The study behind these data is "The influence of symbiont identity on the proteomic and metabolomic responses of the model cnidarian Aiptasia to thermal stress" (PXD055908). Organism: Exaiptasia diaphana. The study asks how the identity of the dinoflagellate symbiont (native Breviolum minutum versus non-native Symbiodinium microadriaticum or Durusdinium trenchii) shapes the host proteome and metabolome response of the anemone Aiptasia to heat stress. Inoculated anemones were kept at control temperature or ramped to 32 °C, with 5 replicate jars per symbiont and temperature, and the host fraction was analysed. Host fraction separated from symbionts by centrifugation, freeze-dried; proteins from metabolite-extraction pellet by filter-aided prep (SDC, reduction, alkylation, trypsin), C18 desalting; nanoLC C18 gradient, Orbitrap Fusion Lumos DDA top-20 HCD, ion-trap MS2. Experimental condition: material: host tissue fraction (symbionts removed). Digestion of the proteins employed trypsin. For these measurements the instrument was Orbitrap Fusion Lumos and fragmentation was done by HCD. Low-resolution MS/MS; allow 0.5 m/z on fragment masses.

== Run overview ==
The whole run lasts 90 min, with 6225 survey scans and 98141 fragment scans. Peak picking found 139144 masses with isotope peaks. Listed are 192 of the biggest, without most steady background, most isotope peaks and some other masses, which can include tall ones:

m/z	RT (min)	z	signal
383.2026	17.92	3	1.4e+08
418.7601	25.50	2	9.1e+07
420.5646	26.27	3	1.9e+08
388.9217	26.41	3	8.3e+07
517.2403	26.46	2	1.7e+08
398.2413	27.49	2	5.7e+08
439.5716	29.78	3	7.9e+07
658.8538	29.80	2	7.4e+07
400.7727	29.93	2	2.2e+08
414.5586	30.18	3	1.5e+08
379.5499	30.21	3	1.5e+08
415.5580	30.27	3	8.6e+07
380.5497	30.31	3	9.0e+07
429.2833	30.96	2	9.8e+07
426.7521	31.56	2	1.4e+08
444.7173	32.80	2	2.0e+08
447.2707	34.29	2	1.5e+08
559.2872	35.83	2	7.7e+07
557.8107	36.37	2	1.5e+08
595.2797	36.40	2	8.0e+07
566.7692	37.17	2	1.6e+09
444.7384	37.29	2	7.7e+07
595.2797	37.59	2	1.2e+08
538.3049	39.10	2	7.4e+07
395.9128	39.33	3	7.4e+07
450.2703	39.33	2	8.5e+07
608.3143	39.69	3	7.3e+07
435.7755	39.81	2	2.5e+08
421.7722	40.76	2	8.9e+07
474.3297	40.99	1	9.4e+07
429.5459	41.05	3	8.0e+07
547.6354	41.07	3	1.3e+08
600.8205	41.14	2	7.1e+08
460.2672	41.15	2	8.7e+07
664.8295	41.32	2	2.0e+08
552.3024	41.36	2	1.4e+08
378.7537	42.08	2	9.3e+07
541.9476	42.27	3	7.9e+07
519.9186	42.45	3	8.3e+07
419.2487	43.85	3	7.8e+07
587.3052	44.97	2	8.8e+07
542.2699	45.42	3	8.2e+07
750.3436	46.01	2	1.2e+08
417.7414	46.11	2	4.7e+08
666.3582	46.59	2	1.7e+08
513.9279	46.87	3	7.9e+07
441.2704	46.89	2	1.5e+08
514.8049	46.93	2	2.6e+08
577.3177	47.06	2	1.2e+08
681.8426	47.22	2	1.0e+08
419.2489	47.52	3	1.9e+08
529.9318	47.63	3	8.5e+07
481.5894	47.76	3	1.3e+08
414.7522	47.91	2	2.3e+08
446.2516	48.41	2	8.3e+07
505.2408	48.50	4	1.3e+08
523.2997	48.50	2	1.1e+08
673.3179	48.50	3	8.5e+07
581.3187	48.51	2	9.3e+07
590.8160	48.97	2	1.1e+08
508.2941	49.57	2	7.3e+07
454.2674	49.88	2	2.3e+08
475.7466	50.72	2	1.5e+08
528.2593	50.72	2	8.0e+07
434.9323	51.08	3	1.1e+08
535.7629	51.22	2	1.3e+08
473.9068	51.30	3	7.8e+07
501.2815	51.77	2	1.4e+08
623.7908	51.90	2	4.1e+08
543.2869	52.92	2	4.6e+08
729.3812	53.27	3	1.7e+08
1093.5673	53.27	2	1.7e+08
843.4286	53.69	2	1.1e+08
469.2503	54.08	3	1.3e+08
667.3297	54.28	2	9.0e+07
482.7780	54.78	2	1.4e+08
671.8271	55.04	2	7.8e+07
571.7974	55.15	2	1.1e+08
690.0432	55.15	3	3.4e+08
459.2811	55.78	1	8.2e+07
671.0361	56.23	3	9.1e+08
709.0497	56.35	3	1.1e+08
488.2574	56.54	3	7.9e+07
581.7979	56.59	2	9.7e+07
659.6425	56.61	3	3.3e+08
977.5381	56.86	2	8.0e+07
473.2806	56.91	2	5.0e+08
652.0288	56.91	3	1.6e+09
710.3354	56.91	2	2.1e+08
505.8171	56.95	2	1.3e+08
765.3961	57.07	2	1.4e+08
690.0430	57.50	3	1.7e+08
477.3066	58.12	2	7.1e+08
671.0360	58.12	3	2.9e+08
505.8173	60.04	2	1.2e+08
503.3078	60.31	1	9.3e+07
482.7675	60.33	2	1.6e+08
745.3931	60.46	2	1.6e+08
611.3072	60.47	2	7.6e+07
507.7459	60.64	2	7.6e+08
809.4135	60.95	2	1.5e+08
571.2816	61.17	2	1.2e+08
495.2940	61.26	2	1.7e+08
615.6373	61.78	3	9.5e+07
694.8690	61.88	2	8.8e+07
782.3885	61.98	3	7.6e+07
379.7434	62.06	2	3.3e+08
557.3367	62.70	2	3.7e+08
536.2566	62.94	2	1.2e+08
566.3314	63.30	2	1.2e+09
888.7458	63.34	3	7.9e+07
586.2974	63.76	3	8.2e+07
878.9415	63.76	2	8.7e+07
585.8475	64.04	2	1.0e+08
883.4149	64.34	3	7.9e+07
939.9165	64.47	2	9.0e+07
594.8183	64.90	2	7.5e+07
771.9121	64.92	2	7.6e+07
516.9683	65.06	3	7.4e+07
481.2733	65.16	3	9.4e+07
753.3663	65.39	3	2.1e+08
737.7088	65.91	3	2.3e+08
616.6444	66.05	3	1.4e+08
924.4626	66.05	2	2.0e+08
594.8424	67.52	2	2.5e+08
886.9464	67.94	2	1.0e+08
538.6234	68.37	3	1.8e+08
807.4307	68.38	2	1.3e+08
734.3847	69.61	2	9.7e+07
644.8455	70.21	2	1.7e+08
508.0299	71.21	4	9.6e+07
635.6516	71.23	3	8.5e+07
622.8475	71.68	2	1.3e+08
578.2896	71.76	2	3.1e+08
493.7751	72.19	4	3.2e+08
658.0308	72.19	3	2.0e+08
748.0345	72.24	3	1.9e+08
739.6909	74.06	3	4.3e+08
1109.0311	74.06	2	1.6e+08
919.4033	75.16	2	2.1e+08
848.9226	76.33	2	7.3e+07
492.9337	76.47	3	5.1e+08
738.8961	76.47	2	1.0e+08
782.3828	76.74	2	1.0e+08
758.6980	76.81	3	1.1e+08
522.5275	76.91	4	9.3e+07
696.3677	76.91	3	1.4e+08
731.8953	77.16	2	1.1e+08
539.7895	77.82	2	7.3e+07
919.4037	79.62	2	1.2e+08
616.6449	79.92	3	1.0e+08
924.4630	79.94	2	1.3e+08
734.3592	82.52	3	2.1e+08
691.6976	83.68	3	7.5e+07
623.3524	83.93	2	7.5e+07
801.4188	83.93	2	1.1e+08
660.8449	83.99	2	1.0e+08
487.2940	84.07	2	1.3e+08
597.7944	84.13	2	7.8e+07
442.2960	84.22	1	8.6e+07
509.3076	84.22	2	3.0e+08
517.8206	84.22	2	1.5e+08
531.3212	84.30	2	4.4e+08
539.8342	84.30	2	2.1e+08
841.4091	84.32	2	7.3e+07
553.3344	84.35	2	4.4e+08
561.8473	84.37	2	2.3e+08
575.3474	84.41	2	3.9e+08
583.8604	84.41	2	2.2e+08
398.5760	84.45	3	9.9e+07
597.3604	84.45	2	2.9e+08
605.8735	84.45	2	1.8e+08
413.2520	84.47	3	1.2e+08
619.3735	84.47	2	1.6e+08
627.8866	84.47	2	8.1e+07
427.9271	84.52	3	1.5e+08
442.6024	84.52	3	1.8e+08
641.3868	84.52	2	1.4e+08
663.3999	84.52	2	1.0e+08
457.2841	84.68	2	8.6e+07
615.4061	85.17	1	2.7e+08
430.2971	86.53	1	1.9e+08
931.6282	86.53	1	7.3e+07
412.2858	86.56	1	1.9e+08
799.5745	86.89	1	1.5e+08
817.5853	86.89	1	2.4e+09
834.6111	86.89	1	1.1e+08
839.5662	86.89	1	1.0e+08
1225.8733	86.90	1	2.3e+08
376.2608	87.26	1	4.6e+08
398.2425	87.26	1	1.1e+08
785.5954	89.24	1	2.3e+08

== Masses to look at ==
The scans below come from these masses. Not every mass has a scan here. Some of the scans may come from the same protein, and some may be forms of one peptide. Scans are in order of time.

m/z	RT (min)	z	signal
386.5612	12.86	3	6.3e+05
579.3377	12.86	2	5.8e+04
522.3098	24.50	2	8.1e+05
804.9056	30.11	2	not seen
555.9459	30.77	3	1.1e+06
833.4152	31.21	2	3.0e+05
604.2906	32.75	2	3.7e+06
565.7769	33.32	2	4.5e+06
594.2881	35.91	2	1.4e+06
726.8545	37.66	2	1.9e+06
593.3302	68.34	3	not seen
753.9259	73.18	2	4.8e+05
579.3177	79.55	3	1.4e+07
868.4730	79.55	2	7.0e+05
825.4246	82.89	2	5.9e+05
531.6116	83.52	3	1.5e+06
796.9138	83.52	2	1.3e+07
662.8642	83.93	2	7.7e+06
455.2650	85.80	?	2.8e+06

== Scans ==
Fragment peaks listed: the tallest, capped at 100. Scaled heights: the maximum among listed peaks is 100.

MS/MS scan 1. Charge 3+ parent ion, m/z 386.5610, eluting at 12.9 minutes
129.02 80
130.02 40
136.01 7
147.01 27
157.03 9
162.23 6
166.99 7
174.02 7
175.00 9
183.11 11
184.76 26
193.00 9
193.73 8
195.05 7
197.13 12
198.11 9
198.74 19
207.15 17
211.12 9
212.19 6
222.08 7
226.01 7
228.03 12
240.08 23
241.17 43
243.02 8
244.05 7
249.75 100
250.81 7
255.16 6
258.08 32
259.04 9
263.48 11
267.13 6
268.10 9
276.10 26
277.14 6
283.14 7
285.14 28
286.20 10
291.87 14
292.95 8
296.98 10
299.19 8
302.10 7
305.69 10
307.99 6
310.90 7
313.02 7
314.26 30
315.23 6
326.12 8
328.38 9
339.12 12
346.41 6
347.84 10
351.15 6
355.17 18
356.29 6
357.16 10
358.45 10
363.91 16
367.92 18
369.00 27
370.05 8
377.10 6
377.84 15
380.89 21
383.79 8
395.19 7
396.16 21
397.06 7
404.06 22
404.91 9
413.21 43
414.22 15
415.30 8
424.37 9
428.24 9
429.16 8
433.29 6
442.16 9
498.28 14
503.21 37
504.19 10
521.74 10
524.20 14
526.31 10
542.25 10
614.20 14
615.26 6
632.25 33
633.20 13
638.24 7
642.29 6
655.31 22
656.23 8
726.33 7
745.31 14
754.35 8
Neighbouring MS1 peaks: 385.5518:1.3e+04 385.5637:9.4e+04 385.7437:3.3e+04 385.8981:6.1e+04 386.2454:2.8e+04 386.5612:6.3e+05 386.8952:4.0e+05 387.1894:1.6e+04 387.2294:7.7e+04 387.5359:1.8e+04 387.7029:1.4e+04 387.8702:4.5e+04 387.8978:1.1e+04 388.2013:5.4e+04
Rank 1: RKQIEVQEK
Est. probability: 99%
Peak identities: a1 or y1-18 (129.02); y1 (147.01); b3^2+ (207.15); y2-18 (258.08); b2-18 (267.13); b2-17 (268.10); y2 (276.10); b2 (285.14); b5^2+ (328.38); b6^2+ (377.84); b3-18 (395.19); b3-17 (396.16); b3-17 isotope (397.06); y3 (404.06); b3 (413.21); b3 isotope (414.22); y4 (503.21); y4 isotope (504.19); b4 (526.31); y5 (632.25); y5 isotope (633.20); b5 (655.31); b5 isotope (656.23); y6 (745.31); b6 (754.35)

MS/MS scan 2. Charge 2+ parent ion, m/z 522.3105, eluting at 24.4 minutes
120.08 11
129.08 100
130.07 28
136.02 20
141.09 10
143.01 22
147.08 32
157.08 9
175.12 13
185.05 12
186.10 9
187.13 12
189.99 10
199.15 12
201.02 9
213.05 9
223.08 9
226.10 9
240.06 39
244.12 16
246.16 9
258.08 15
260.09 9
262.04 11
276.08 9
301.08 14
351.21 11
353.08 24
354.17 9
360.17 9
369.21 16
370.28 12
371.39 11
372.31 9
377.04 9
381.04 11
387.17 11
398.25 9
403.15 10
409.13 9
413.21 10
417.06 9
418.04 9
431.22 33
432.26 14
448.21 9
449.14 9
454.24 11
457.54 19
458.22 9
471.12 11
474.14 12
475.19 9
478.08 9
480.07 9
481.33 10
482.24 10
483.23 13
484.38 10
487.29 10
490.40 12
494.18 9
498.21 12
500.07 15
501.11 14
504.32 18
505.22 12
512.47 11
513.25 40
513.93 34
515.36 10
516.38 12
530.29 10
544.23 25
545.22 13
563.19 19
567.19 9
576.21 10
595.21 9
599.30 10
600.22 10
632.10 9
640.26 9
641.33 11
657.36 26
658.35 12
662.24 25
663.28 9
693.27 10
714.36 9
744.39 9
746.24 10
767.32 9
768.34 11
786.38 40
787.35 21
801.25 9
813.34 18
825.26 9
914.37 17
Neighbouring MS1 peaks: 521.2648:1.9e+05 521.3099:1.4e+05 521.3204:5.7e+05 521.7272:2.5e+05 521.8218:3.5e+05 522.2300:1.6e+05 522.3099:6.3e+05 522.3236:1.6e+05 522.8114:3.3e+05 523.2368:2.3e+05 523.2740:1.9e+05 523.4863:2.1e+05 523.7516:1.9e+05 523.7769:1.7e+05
Rank 1: EKELIANVK
Est. probability: 99%
Peak identities: y1-18 (129.08); y1 (147.08); b2-18 (240.06); y2 (246.16); b2 (258.08); y3 (360.17); b3 (387.17); y4 (431.22); precursor-18^2+ (513.25); y5 (544.23); y6 (657.36); y6 isotope (658.35); y7 (786.38); y7 isotope (787.35)

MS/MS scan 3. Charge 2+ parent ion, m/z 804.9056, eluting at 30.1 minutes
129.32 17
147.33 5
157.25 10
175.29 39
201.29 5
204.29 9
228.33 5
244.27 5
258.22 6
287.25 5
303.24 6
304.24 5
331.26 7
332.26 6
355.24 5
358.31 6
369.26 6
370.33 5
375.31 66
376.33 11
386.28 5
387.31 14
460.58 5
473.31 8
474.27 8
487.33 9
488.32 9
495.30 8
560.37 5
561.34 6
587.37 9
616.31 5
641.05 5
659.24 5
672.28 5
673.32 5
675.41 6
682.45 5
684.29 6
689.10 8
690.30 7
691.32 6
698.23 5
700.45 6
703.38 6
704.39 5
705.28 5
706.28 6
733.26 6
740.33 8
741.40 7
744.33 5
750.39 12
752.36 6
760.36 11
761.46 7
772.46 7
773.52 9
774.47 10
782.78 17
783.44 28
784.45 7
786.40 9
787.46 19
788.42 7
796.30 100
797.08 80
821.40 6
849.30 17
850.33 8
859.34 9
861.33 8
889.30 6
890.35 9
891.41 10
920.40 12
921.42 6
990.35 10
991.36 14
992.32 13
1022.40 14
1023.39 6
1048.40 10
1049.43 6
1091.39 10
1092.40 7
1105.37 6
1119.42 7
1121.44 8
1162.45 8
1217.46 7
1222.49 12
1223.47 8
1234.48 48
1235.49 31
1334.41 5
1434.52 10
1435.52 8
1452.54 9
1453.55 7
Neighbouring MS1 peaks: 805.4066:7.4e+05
Rank 1: RTETVYVAQADAER
Est. probability: 99%
Peak identities: y1 (175.29); b2 (258.22); b3-18 (369.26); y3 (375.31); y3 isotope (376.33); b3 (387.31); b4 (488.32); b5 (587.37); y6-17 (672.28); y6 (689.10); b6-17 (733.26); b6 (750.39); y7 (760.36); y7 isotope (761.46); precursor-18^2+ (796.30); a7 (821.40); b7 (849.30); b7 isotope (850.33); y8 (859.34); b8 (920.40); b8 isotope (921.42); y9 (1022.40); y9 isotope (1023.39); b9 (1048.40); b9 isotope (1049.43); b10 (1119.42); y10 (1121.44); b11-17 (1217.46); y11 (1222.49); y11 isotope (1223.47); b11 (1234.48); b11 isotope (1235.49); b13 (1434.52); b13 isotope (1435.52); y13 (1452.54); y13 isotope (1453.55)

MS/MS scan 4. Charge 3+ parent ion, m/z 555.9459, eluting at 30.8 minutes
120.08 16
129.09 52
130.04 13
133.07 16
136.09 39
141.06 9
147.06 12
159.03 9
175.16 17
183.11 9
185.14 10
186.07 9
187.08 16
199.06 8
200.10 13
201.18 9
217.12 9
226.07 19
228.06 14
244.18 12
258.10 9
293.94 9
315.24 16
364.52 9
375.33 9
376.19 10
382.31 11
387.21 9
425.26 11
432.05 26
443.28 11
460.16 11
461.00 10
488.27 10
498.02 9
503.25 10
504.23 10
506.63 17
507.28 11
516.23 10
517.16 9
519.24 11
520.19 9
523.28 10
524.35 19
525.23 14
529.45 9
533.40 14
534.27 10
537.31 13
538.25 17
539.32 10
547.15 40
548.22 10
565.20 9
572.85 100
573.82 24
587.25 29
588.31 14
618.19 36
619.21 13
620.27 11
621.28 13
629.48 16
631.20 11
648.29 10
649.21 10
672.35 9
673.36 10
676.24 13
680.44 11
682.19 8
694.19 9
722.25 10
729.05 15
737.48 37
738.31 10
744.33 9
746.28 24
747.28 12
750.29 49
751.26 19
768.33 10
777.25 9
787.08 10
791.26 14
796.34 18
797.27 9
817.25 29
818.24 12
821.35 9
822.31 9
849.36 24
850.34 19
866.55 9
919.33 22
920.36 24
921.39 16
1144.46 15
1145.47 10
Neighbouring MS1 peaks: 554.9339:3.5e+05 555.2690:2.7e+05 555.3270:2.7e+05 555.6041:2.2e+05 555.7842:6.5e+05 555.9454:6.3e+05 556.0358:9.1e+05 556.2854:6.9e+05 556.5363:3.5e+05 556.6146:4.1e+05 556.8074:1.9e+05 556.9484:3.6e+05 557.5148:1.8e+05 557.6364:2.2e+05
Against scan 3, the neutral mass is about 57.02 Da heavier. Shared peaks include scan 3's b2, b3, b5, b6, b7, b8 and y1. Shifted by that mass: that scan's y3 to 432.05, y6 to 746.28, y7 to 817.25.
Rank 1: RTETVYVAQADAE(cam)R
Est. probability: 55%
Also possible: RTETVYVAQAD(cam)AER, probability 20%
Peak identities for the leading candidate: a1 (129.09); imm. Y (136.09); y1 (175.16); b2 (258.10); b3 (387.21); b7^2+ (425.26); y3 (432.05); y4 (547.15); y4 isotope (548.22); b5 (587.25); b5 isotope (588.31); y5 (618.19); y5 isotope (619.21); b13-18^2+ (737.48); y6 (746.28); y6 isotope (747.28); b6 (750.29); b6 isotope (751.26); y7 (817.25); y7 isotope (818.24); b7 (849.36); b8 (920.36); b8 isotope (921.39)

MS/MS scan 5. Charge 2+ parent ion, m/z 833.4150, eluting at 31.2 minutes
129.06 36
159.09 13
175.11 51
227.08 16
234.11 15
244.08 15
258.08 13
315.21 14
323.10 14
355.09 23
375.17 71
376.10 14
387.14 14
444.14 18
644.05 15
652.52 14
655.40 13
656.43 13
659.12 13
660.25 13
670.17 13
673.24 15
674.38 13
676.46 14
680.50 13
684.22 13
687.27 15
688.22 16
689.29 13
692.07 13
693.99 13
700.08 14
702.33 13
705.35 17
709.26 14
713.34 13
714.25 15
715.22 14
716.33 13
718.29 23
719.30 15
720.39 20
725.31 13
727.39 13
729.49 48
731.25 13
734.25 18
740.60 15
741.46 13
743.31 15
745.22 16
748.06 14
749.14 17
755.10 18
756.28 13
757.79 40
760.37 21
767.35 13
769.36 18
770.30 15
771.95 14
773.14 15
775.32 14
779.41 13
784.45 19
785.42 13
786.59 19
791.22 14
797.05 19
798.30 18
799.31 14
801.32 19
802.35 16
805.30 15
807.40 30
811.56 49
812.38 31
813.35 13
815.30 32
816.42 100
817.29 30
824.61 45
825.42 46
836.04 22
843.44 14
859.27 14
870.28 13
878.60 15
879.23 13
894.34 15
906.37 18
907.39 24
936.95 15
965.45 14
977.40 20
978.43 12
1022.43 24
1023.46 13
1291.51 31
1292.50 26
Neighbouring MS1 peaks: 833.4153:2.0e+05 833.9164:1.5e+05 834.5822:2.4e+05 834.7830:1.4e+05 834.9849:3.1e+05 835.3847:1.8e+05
Rank 1: RTE(cam)TVYVAQADAER
Est. probability: 25%
Also possible: (cam)-RTETVYVAQADAER, probability 25%
Peak identities for the leading candidate: a1 (129.06); y1 (175.11); b2 (258.08); y3 (375.17); y3 isotope (376.10); b3 (444.14); y6 (689.29); y7-17 (743.31); y7 (760.37); a6 (779.41); b6 (807.40); precursor-18^2+ (824.61); y8 (859.27); b7 (906.37); b8 (977.40); b8 isotope (978.43); y9 (1022.43); y9 isotope (1023.46); b11 (1291.51); b11 isotope (1292.50)

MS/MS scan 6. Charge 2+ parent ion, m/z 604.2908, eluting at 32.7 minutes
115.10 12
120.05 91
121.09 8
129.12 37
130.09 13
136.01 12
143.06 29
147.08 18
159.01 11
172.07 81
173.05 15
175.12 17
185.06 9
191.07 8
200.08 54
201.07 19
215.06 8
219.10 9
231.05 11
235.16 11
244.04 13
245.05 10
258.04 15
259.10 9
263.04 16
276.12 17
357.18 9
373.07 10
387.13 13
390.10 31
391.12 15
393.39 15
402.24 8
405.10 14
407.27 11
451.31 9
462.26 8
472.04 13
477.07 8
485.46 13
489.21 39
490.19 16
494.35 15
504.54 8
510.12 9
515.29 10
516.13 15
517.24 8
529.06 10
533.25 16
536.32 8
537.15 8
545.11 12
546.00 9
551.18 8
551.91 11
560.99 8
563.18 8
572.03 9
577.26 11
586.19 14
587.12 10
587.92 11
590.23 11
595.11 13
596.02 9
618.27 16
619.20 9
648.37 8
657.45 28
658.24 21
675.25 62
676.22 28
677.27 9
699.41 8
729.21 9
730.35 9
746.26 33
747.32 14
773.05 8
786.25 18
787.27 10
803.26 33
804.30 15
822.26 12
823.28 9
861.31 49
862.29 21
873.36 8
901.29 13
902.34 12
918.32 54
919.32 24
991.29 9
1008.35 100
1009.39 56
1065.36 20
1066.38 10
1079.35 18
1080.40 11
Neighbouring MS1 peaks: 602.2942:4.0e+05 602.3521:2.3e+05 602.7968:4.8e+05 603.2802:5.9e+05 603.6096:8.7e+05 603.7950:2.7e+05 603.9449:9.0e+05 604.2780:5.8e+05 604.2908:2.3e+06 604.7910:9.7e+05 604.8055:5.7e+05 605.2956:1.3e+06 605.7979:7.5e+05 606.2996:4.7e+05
Rank 1: AAFDQE(cam)VNTR
Est. probability: 70%
Also possible: (cam)-AAFDQEVNTR, probability 15%
Peak identities for the leading candidate: imm. F (120.05); b2 (143.06); y1 (175.12); y2-18 (258.04); y2 (276.12); y3-17 (373.07); b4-18 (387.13); y3 (390.10); y6^2+ (402.24); b4 (405.10); y4 (489.21); y4 isotope (490.19); b5-17 (516.13); b5 or y8^2+ (533.25); precursor-18^2+ (595.11); y5 (675.25); y5 isotope (676.22); y6-17 (786.25); y6-17 isotope (787.27); y6 (803.26); y6 isotope (804.30); y7-17 (901.29); y7 (918.32); y7 isotope (919.32); y8 (1065.36); y8 isotope (1066.38)

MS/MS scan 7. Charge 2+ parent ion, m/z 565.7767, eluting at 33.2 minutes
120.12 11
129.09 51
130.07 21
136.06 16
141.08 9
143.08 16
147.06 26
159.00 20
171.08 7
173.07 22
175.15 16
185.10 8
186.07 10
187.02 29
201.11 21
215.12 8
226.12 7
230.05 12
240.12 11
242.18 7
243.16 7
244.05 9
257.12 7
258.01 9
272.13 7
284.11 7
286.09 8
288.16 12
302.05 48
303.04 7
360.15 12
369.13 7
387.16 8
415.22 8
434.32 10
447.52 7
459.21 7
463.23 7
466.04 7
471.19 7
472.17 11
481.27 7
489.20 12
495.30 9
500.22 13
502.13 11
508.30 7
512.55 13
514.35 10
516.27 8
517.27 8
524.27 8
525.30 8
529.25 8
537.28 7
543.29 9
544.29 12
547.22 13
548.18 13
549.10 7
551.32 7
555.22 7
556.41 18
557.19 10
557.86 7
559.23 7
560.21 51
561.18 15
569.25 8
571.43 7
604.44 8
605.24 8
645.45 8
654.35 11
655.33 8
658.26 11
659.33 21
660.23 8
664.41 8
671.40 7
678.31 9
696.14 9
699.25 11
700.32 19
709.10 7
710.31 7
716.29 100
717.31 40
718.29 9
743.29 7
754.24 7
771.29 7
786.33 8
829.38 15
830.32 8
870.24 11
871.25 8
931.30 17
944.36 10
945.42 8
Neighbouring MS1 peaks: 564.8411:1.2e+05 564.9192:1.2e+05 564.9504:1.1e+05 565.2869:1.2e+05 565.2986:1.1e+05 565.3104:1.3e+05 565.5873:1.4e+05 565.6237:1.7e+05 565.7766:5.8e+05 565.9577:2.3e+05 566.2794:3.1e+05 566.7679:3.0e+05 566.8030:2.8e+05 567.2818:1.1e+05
Rank 1: DADIGVAEANR
Est. probability: 99%
Peak identities: a2 (159.00); y1 (175.15); b2 (187.02); b3-18 (284.11); b3 (302.05); y3 (360.15); a4 (387.16); y4-18 (471.19); b5 (472.17); y4 (489.20); y10^2+ (508.30); y5 (560.21); y5 isotope (561.18); y6 (659.33); y6 isotope (660.23); y7-17 (699.25); y7 (716.29); y7 isotope (717.31); a8 (743.29); b8 (771.29); y8 (829.38); y8 isotope (830.32); y9 (944.36)

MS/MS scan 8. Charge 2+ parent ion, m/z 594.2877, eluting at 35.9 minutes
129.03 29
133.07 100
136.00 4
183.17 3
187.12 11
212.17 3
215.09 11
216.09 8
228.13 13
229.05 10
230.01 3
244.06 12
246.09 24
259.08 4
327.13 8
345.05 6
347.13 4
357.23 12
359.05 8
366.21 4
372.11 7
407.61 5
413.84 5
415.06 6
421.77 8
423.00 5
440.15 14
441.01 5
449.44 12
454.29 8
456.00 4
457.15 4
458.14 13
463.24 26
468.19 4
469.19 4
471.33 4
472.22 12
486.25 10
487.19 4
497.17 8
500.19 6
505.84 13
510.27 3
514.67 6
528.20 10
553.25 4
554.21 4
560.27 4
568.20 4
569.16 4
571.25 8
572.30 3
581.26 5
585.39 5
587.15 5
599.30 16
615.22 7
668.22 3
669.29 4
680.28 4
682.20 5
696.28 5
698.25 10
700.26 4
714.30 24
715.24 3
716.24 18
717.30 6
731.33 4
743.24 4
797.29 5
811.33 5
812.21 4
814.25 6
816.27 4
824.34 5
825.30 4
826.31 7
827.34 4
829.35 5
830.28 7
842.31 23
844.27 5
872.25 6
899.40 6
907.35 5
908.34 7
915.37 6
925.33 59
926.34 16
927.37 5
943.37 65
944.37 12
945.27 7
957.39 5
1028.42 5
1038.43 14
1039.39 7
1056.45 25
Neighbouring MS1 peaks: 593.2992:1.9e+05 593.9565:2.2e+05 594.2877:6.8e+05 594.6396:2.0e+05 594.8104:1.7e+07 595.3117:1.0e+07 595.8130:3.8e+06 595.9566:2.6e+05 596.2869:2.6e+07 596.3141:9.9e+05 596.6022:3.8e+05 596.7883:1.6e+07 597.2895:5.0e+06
Rank 1: D(cam)ADIGVAEANR
Est. probability: 15%
Also possible: (cam)-DADIGVAEANR, probability 15%; MPKPSQC(cam)PSR, probability 10%
Peak identities for the leading candidate: b2 (244.06); b3 (359.05); b4 (472.22); y5 (560.27); y7-18 (698.25); y7 (716.24); y7 isotope (717.30); y8 (829.35); b9 (899.40)

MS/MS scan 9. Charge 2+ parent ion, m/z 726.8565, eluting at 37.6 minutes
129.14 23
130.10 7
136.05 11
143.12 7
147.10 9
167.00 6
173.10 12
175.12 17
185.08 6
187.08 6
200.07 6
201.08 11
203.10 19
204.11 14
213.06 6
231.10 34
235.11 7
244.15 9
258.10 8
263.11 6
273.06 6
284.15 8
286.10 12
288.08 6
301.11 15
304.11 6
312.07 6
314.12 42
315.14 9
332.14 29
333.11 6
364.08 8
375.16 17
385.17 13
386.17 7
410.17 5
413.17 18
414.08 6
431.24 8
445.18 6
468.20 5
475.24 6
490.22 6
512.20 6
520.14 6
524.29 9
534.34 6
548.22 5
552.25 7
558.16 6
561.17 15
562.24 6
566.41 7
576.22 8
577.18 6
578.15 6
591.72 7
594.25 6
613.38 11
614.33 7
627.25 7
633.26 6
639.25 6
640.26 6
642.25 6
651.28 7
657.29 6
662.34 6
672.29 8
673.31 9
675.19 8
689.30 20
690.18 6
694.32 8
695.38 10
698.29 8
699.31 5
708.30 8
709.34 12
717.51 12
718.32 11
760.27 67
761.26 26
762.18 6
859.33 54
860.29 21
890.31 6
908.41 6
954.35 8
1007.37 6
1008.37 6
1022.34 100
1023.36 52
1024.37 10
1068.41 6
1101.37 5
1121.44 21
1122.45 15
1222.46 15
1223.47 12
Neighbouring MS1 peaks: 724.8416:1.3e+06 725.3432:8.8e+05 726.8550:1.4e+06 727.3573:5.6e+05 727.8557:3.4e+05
Compared with scan 3, this peptide measures about 156.10 Da lighter. The peaks in common include scan 3's y1, y3, y6, y7, y8, y9, y10 and y11. Shifted by that mass: that scan's b3 to 231.10 (b2 here), b4 to 332.14 (b3 here), b5 to 431.24 (b4 here), b6 to 594.25 (b5 here).
Rank 1: TETVYVAQADAER
Est. probability: 99%
Peak identities: imm. Y (136.05); y1 (175.12); a2 (203.10); b2-18 (213.06); b2 (231.10); y2-18 (286.10); b3-18 (314.12); b3 (332.14); y3 (375.16); b4-18 (413.17); b4-18 isotope (414.08); b4 (431.24); y4 (490.22); y5 (561.17); y5 isotope (562.24); b5-18 (576.22); b5 (594.25); y6-17 (672.29); b6-18 (675.19); y6 (689.30); y6 isotope (690.18); y7 (760.27); y7 isotope (761.26); y8 (859.33); y8 isotope (860.29); y9 (1022.34); y9 isotope (1023.36); y10 (1121.44); y10 isotope (1122.45); y11 (1222.46); y11 isotope (1223.47)

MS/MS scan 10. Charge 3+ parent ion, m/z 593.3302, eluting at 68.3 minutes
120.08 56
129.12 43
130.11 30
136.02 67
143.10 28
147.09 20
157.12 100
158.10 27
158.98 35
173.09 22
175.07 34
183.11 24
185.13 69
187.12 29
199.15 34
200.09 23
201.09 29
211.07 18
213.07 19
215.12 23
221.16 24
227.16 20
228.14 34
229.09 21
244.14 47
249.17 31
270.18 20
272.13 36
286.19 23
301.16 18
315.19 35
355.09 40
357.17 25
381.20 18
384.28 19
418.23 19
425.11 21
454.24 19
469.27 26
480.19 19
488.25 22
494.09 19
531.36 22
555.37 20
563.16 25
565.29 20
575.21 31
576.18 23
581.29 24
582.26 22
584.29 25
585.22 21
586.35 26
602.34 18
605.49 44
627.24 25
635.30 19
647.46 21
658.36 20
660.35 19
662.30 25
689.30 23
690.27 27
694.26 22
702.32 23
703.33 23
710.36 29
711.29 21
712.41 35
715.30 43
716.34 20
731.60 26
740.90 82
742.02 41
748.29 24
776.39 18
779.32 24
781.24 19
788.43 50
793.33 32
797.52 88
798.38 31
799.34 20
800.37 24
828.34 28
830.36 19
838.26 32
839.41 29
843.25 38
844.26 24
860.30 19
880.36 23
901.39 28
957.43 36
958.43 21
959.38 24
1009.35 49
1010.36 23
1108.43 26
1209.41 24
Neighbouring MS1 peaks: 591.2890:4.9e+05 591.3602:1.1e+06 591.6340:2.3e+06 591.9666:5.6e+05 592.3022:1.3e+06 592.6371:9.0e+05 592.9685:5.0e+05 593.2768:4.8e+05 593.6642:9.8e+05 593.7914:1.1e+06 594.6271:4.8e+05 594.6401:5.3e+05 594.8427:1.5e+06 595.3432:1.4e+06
Rank 1: AILGTLTVEE(cam)IYKDR
Est. probability: 80%
Also possible: AILGTLTVE(cam)EIYKDR, probability 10%
Peak identities for the leading candidate: imm. Y (136.02); a2 or y1-18 (157.12); y1 (175.07); b2 (185.13); a3 (270.18); b4 (355.09); y3 (418.23); y4 (581.29); y9^2+ (605.49); y5 (694.26); y11^2+ (712.41); y12^2+ (740.90); y13^2+ (797.52); y6 (880.36); y7 (1009.35); y7 isotope (1010.36); y8 (1108.43); y9 (1209.41)

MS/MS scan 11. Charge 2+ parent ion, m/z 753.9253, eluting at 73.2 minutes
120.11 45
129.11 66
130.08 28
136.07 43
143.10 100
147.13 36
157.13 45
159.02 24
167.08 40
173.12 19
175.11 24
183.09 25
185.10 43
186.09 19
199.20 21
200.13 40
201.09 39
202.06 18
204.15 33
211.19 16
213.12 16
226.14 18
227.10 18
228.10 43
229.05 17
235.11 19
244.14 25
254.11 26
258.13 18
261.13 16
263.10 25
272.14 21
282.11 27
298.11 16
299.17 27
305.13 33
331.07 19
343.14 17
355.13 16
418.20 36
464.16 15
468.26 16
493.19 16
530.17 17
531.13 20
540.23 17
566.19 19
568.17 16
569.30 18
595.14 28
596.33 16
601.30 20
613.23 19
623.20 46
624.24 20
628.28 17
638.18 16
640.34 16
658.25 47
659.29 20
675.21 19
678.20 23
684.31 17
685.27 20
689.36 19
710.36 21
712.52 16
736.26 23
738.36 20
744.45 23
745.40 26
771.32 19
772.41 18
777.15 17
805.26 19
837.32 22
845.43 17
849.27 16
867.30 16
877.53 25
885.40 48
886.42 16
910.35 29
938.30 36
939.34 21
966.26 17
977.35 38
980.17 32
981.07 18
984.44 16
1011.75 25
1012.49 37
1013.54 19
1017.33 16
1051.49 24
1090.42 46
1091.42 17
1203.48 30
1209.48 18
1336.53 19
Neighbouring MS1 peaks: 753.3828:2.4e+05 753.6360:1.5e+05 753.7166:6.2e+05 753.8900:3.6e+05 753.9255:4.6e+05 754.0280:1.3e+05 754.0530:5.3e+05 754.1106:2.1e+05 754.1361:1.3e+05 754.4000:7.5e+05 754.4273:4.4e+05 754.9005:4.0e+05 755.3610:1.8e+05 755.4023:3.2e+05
Rank 1: AILGTLTVEE(cam)IYK
Est. probability: 45%
Also possible: AILGTLTVE(cam)EIYK, probability 30%
Peak identities for the leading candidate: y1-18 (129.11); imm. Y (136.07); y1 (147.13); a2 (157.13); b2-18 (167.08); b2 (185.10); b3 (298.11); b4 (355.13); b6 (569.30); y5 (738.36); y6 (837.32); y7 (938.30); y7 isotope (939.34); y8 (1051.49); y10 (1209.48)

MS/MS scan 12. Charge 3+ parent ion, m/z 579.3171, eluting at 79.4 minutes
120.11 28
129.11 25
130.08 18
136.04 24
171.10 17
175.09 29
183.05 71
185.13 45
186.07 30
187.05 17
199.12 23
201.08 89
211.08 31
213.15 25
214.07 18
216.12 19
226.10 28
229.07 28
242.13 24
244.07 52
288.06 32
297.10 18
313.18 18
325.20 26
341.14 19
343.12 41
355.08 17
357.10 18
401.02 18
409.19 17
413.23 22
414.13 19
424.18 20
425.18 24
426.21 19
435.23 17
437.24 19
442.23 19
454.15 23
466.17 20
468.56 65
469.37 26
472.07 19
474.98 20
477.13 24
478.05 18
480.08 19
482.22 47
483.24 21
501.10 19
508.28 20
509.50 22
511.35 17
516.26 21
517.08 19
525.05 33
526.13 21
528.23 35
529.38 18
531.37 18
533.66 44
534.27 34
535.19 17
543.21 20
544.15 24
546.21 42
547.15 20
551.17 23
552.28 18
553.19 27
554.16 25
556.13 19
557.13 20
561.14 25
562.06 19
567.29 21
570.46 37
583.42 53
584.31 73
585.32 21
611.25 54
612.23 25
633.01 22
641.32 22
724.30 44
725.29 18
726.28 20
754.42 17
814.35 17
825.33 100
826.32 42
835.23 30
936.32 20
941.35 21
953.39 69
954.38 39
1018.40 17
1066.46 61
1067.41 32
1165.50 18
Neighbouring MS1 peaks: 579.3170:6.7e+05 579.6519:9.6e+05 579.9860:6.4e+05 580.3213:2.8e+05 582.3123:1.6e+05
Rank 1: EVENVVLQTLEGHLR
Est. probability: 99%
Peak identities: y1 (175.09); a2 (201.08); y3^2+ (213.15); b2 (229.07); y2 (288.06); y7^2+ (413.23); y3 (425.18); b4 (472.07); y8^2+ (477.13); y4 (482.22); y4 isotope (483.24); y9^2+ (533.66); a5 (543.21); b5-18 (553.19); y10^2+ (583.42); y5 (611.25); y5 isotope (612.23); y11^2+ (633.01); y6 (724.30); y6 isotope (725.29); y13^2+ (754.42); y7 (825.33); y7 isotope (826.32); y8 (953.39); y8 isotope (954.38); y9 (1066.46); y9 isotope (1067.41); y10 (1165.50)

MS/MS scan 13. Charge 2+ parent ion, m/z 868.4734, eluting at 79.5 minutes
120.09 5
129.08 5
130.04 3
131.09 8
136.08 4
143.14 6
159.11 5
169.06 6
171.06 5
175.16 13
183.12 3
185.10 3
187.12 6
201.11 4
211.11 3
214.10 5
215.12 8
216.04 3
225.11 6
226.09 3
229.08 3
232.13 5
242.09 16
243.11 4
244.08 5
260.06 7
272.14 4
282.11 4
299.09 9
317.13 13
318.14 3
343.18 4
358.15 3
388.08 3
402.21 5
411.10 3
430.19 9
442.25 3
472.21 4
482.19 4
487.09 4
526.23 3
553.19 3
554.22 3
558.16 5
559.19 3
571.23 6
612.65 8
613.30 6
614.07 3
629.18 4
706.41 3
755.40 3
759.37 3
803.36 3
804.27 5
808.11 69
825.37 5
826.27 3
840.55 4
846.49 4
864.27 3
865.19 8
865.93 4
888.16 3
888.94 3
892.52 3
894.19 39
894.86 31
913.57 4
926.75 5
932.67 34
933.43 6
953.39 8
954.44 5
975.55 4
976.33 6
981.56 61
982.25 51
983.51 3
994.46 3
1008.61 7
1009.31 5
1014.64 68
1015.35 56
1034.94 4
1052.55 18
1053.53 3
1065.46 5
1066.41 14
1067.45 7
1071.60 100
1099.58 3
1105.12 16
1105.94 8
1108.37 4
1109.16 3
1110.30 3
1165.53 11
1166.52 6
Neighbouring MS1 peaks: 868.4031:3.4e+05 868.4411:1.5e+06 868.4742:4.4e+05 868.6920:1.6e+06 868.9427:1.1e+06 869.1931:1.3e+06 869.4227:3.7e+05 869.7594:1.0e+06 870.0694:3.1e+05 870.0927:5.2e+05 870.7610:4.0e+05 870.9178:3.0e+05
Same neutral mass as scan 12, in a different charge state and at about the same time. Recurring here: that scan's b2, b4, y1, y4, y7, y8, y9 and y10.
Rank 1: EVENVVLQTLEGHLR
Est. probability: 99%
Peak identities: y1 (175.16); a2 (201.11); b2-18 (211.11); b2 (229.08); b3 (358.15); b4 (472.21); y4 (482.19); b5-18 (553.19); b5 (571.23); y7 (825.37); y7 isotope (826.27); y8 (953.39); y8 isotope (954.44); b9-18 (994.46); y9 (1066.41); y9 isotope (1067.45); y10 (1165.53); y10 isotope (1166.52)

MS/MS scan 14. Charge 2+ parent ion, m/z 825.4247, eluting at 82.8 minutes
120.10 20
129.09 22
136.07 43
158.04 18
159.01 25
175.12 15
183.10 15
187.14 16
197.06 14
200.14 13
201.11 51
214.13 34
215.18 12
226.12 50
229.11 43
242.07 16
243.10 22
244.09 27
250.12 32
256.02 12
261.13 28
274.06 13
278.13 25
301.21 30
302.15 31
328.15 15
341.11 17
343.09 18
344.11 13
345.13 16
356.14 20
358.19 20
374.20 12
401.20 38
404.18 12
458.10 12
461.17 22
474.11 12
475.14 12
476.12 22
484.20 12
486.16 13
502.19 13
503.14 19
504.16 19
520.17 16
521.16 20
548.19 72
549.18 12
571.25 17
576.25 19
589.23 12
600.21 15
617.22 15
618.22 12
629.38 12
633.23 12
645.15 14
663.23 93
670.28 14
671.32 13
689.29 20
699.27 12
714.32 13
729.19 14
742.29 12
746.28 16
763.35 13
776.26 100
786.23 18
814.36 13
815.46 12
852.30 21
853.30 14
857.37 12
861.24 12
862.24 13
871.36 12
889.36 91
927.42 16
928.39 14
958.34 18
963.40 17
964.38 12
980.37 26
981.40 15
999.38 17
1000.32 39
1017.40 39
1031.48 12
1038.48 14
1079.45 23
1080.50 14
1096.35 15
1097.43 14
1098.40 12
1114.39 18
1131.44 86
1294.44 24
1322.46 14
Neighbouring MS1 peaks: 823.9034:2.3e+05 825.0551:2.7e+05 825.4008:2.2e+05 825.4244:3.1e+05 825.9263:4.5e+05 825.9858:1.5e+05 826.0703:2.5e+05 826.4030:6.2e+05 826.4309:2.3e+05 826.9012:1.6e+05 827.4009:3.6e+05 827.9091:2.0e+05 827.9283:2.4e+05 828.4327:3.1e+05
Rank 1: unidentified

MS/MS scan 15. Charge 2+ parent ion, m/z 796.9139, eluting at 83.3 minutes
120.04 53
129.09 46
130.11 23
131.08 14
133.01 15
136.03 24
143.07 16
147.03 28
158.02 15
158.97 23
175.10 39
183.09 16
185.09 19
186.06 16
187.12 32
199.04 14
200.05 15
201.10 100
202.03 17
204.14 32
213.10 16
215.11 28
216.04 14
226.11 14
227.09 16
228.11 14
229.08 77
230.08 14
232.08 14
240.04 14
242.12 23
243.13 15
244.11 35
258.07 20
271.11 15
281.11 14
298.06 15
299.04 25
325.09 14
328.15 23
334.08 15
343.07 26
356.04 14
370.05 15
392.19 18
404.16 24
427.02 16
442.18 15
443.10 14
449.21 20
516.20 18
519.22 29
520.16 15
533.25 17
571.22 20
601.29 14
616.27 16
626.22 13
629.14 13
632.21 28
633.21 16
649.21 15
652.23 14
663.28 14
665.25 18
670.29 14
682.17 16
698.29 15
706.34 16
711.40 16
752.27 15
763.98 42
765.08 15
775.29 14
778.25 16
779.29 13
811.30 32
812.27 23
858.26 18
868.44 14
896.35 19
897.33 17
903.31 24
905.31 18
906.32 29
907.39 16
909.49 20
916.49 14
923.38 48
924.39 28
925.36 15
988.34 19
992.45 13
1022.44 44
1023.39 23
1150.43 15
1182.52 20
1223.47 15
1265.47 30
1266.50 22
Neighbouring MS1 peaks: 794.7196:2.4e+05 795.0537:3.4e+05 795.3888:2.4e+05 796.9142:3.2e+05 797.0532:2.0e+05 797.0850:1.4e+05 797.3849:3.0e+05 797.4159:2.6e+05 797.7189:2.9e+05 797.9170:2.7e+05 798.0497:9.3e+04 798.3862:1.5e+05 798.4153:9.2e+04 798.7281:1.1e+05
Rank 1: DIVDQVQYLDSLGK
Est. probability: 99%
Peak identities: y1-18 (129.09); imm. Y (136.03); y1 (147.03); a2 (201.10); y2 (204.14); b2 (229.08); b3 (328.15); y4 (404.16); b4 (443.10); y5 (519.22); b5 (571.22); y6 (632.21); y6 isotope (633.21); b6-18 (652.23); b6 (670.29); y8 (923.38); y8 isotope (924.39); y9 (1022.44); y9 isotope (1023.39); y10 (1150.43); y11 (1265.47); y11 isotope (1266.50)

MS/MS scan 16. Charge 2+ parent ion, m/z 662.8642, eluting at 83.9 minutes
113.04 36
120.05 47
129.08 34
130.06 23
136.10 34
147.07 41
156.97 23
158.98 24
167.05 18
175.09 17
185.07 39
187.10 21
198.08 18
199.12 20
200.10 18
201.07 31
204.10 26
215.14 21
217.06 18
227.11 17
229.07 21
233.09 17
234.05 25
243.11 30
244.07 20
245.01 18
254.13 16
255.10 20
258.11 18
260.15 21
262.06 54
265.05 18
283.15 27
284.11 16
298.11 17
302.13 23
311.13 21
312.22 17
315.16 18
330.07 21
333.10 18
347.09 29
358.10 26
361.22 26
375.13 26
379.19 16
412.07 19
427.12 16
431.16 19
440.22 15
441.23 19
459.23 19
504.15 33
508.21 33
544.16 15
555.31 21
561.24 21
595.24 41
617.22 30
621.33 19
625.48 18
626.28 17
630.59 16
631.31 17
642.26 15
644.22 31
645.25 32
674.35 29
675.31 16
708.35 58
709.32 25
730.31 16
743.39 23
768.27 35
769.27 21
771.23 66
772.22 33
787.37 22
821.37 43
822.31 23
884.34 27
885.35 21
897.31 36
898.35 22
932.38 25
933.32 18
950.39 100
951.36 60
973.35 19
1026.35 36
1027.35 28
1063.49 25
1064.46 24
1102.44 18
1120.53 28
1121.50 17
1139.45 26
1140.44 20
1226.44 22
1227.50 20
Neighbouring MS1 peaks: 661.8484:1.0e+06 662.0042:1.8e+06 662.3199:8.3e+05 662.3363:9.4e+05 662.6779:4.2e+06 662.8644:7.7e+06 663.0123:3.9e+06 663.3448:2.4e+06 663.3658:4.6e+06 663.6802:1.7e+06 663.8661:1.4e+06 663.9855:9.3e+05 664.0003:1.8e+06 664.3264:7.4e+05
Rank 1: (cam)-M(ox)GIEILSFTIK
Est. probability: 90%
Peak identities: imm. F (120.05); y1-18 (129.08); y1 (147.07); a2 (234.05); y2-17 (243.11); y2 (260.15); b2 (262.06); y5^2+ (298.11); a3 (347.09); y3 (361.22); b3 (375.13); b4 (504.15); y4 (508.21); y5 (595.24); b5 (617.22); y6 (708.35); y6 isotope (709.32); b6 (730.31); y7 (821.37); y7 isotope (822.31); y8 (950.39); y8 isotope (951.36); y9 (1063.49); y10 (1120.53); y10 isotope (1121.50)

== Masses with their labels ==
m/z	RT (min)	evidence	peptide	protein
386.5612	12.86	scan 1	RKQIEVQEK	Band 7 domain-containing protein (A0A913WYE1)
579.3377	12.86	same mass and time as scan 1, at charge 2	RKQIEVQEK	Band 7 domain-containing protein (A0A913WYE1)
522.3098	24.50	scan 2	EKELIANVK	Band 7 domain-containing protein (A0A913WYE1)
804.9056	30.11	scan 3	RTETVYVAQADAER	Band 7 domain-containing protein (A0A913WYE1)
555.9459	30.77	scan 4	RTETVYVAQADAE(cam)R (uncertain)	Band 7 domain-containing protein (A0A913WYE1), if the peptide is right
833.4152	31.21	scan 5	RTE(cam)TVYVAQADAER (only a guess)	Band 7 domain-containing protein (A0A913WYE1), if the peptide is right
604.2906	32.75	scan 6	AAFDQE(cam)VNTR (site uncertain)	Band 7 domain-containing protein (A0A913WYE1)
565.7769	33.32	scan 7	DADIGVAEANR	Band 7 domain-containing protein (A0A913WYE1)
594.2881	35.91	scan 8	D(cam)ADIGVAEANR (only a guess)	Band 7 domain-containing protein (A0A913WYE1), if the peptide is right
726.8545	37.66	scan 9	TETVYVAQADAER	Band 7 domain-containing protein (A0A913WYE1)
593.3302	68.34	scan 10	AILGTLTVEE(cam)IYKDR (site uncertain)	Band 7 domain-containing protein (A0A913WYE1)
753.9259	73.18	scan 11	AILGTLTVEE(cam)IYK (only a guess)	Band 7 domain-containing protein (A0A913WYE1), if the peptide is right
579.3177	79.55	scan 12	EVENVVLQTLEGHLR	Band 7 domain-containing protein (A0A913WYE1)
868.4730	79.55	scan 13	EVENVVLQTLEGHLR	Band 7 domain-containing protein (A0A913WYE1)
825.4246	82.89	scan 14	unlabelled	-
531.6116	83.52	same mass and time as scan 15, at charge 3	DIVDQVQYLDSLGK	Band 7 domain-containing protein (A0A913WYE1)
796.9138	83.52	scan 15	DIVDQVQYLDSLGK	Band 7 domain-containing protein (A0A913WYE1)
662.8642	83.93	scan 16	(cam)-M(ox)GIEILSFTIK	Band 7 domain-containing protein (A0A913WYE1)
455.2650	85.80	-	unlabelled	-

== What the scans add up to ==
- Scans 1, 2, 3, 6, 7, 9, 10, 12, 13, 15 and 16: 10 peptides of Band 7 domain-containing protein (A0A913WYE1). These scans cover residues 98-127, 145-169, 178-188, 224-233, 265-273, 279-287 and 305-318 of its 427 residues. Scans 4, 5, 8 and 11 may belong here too.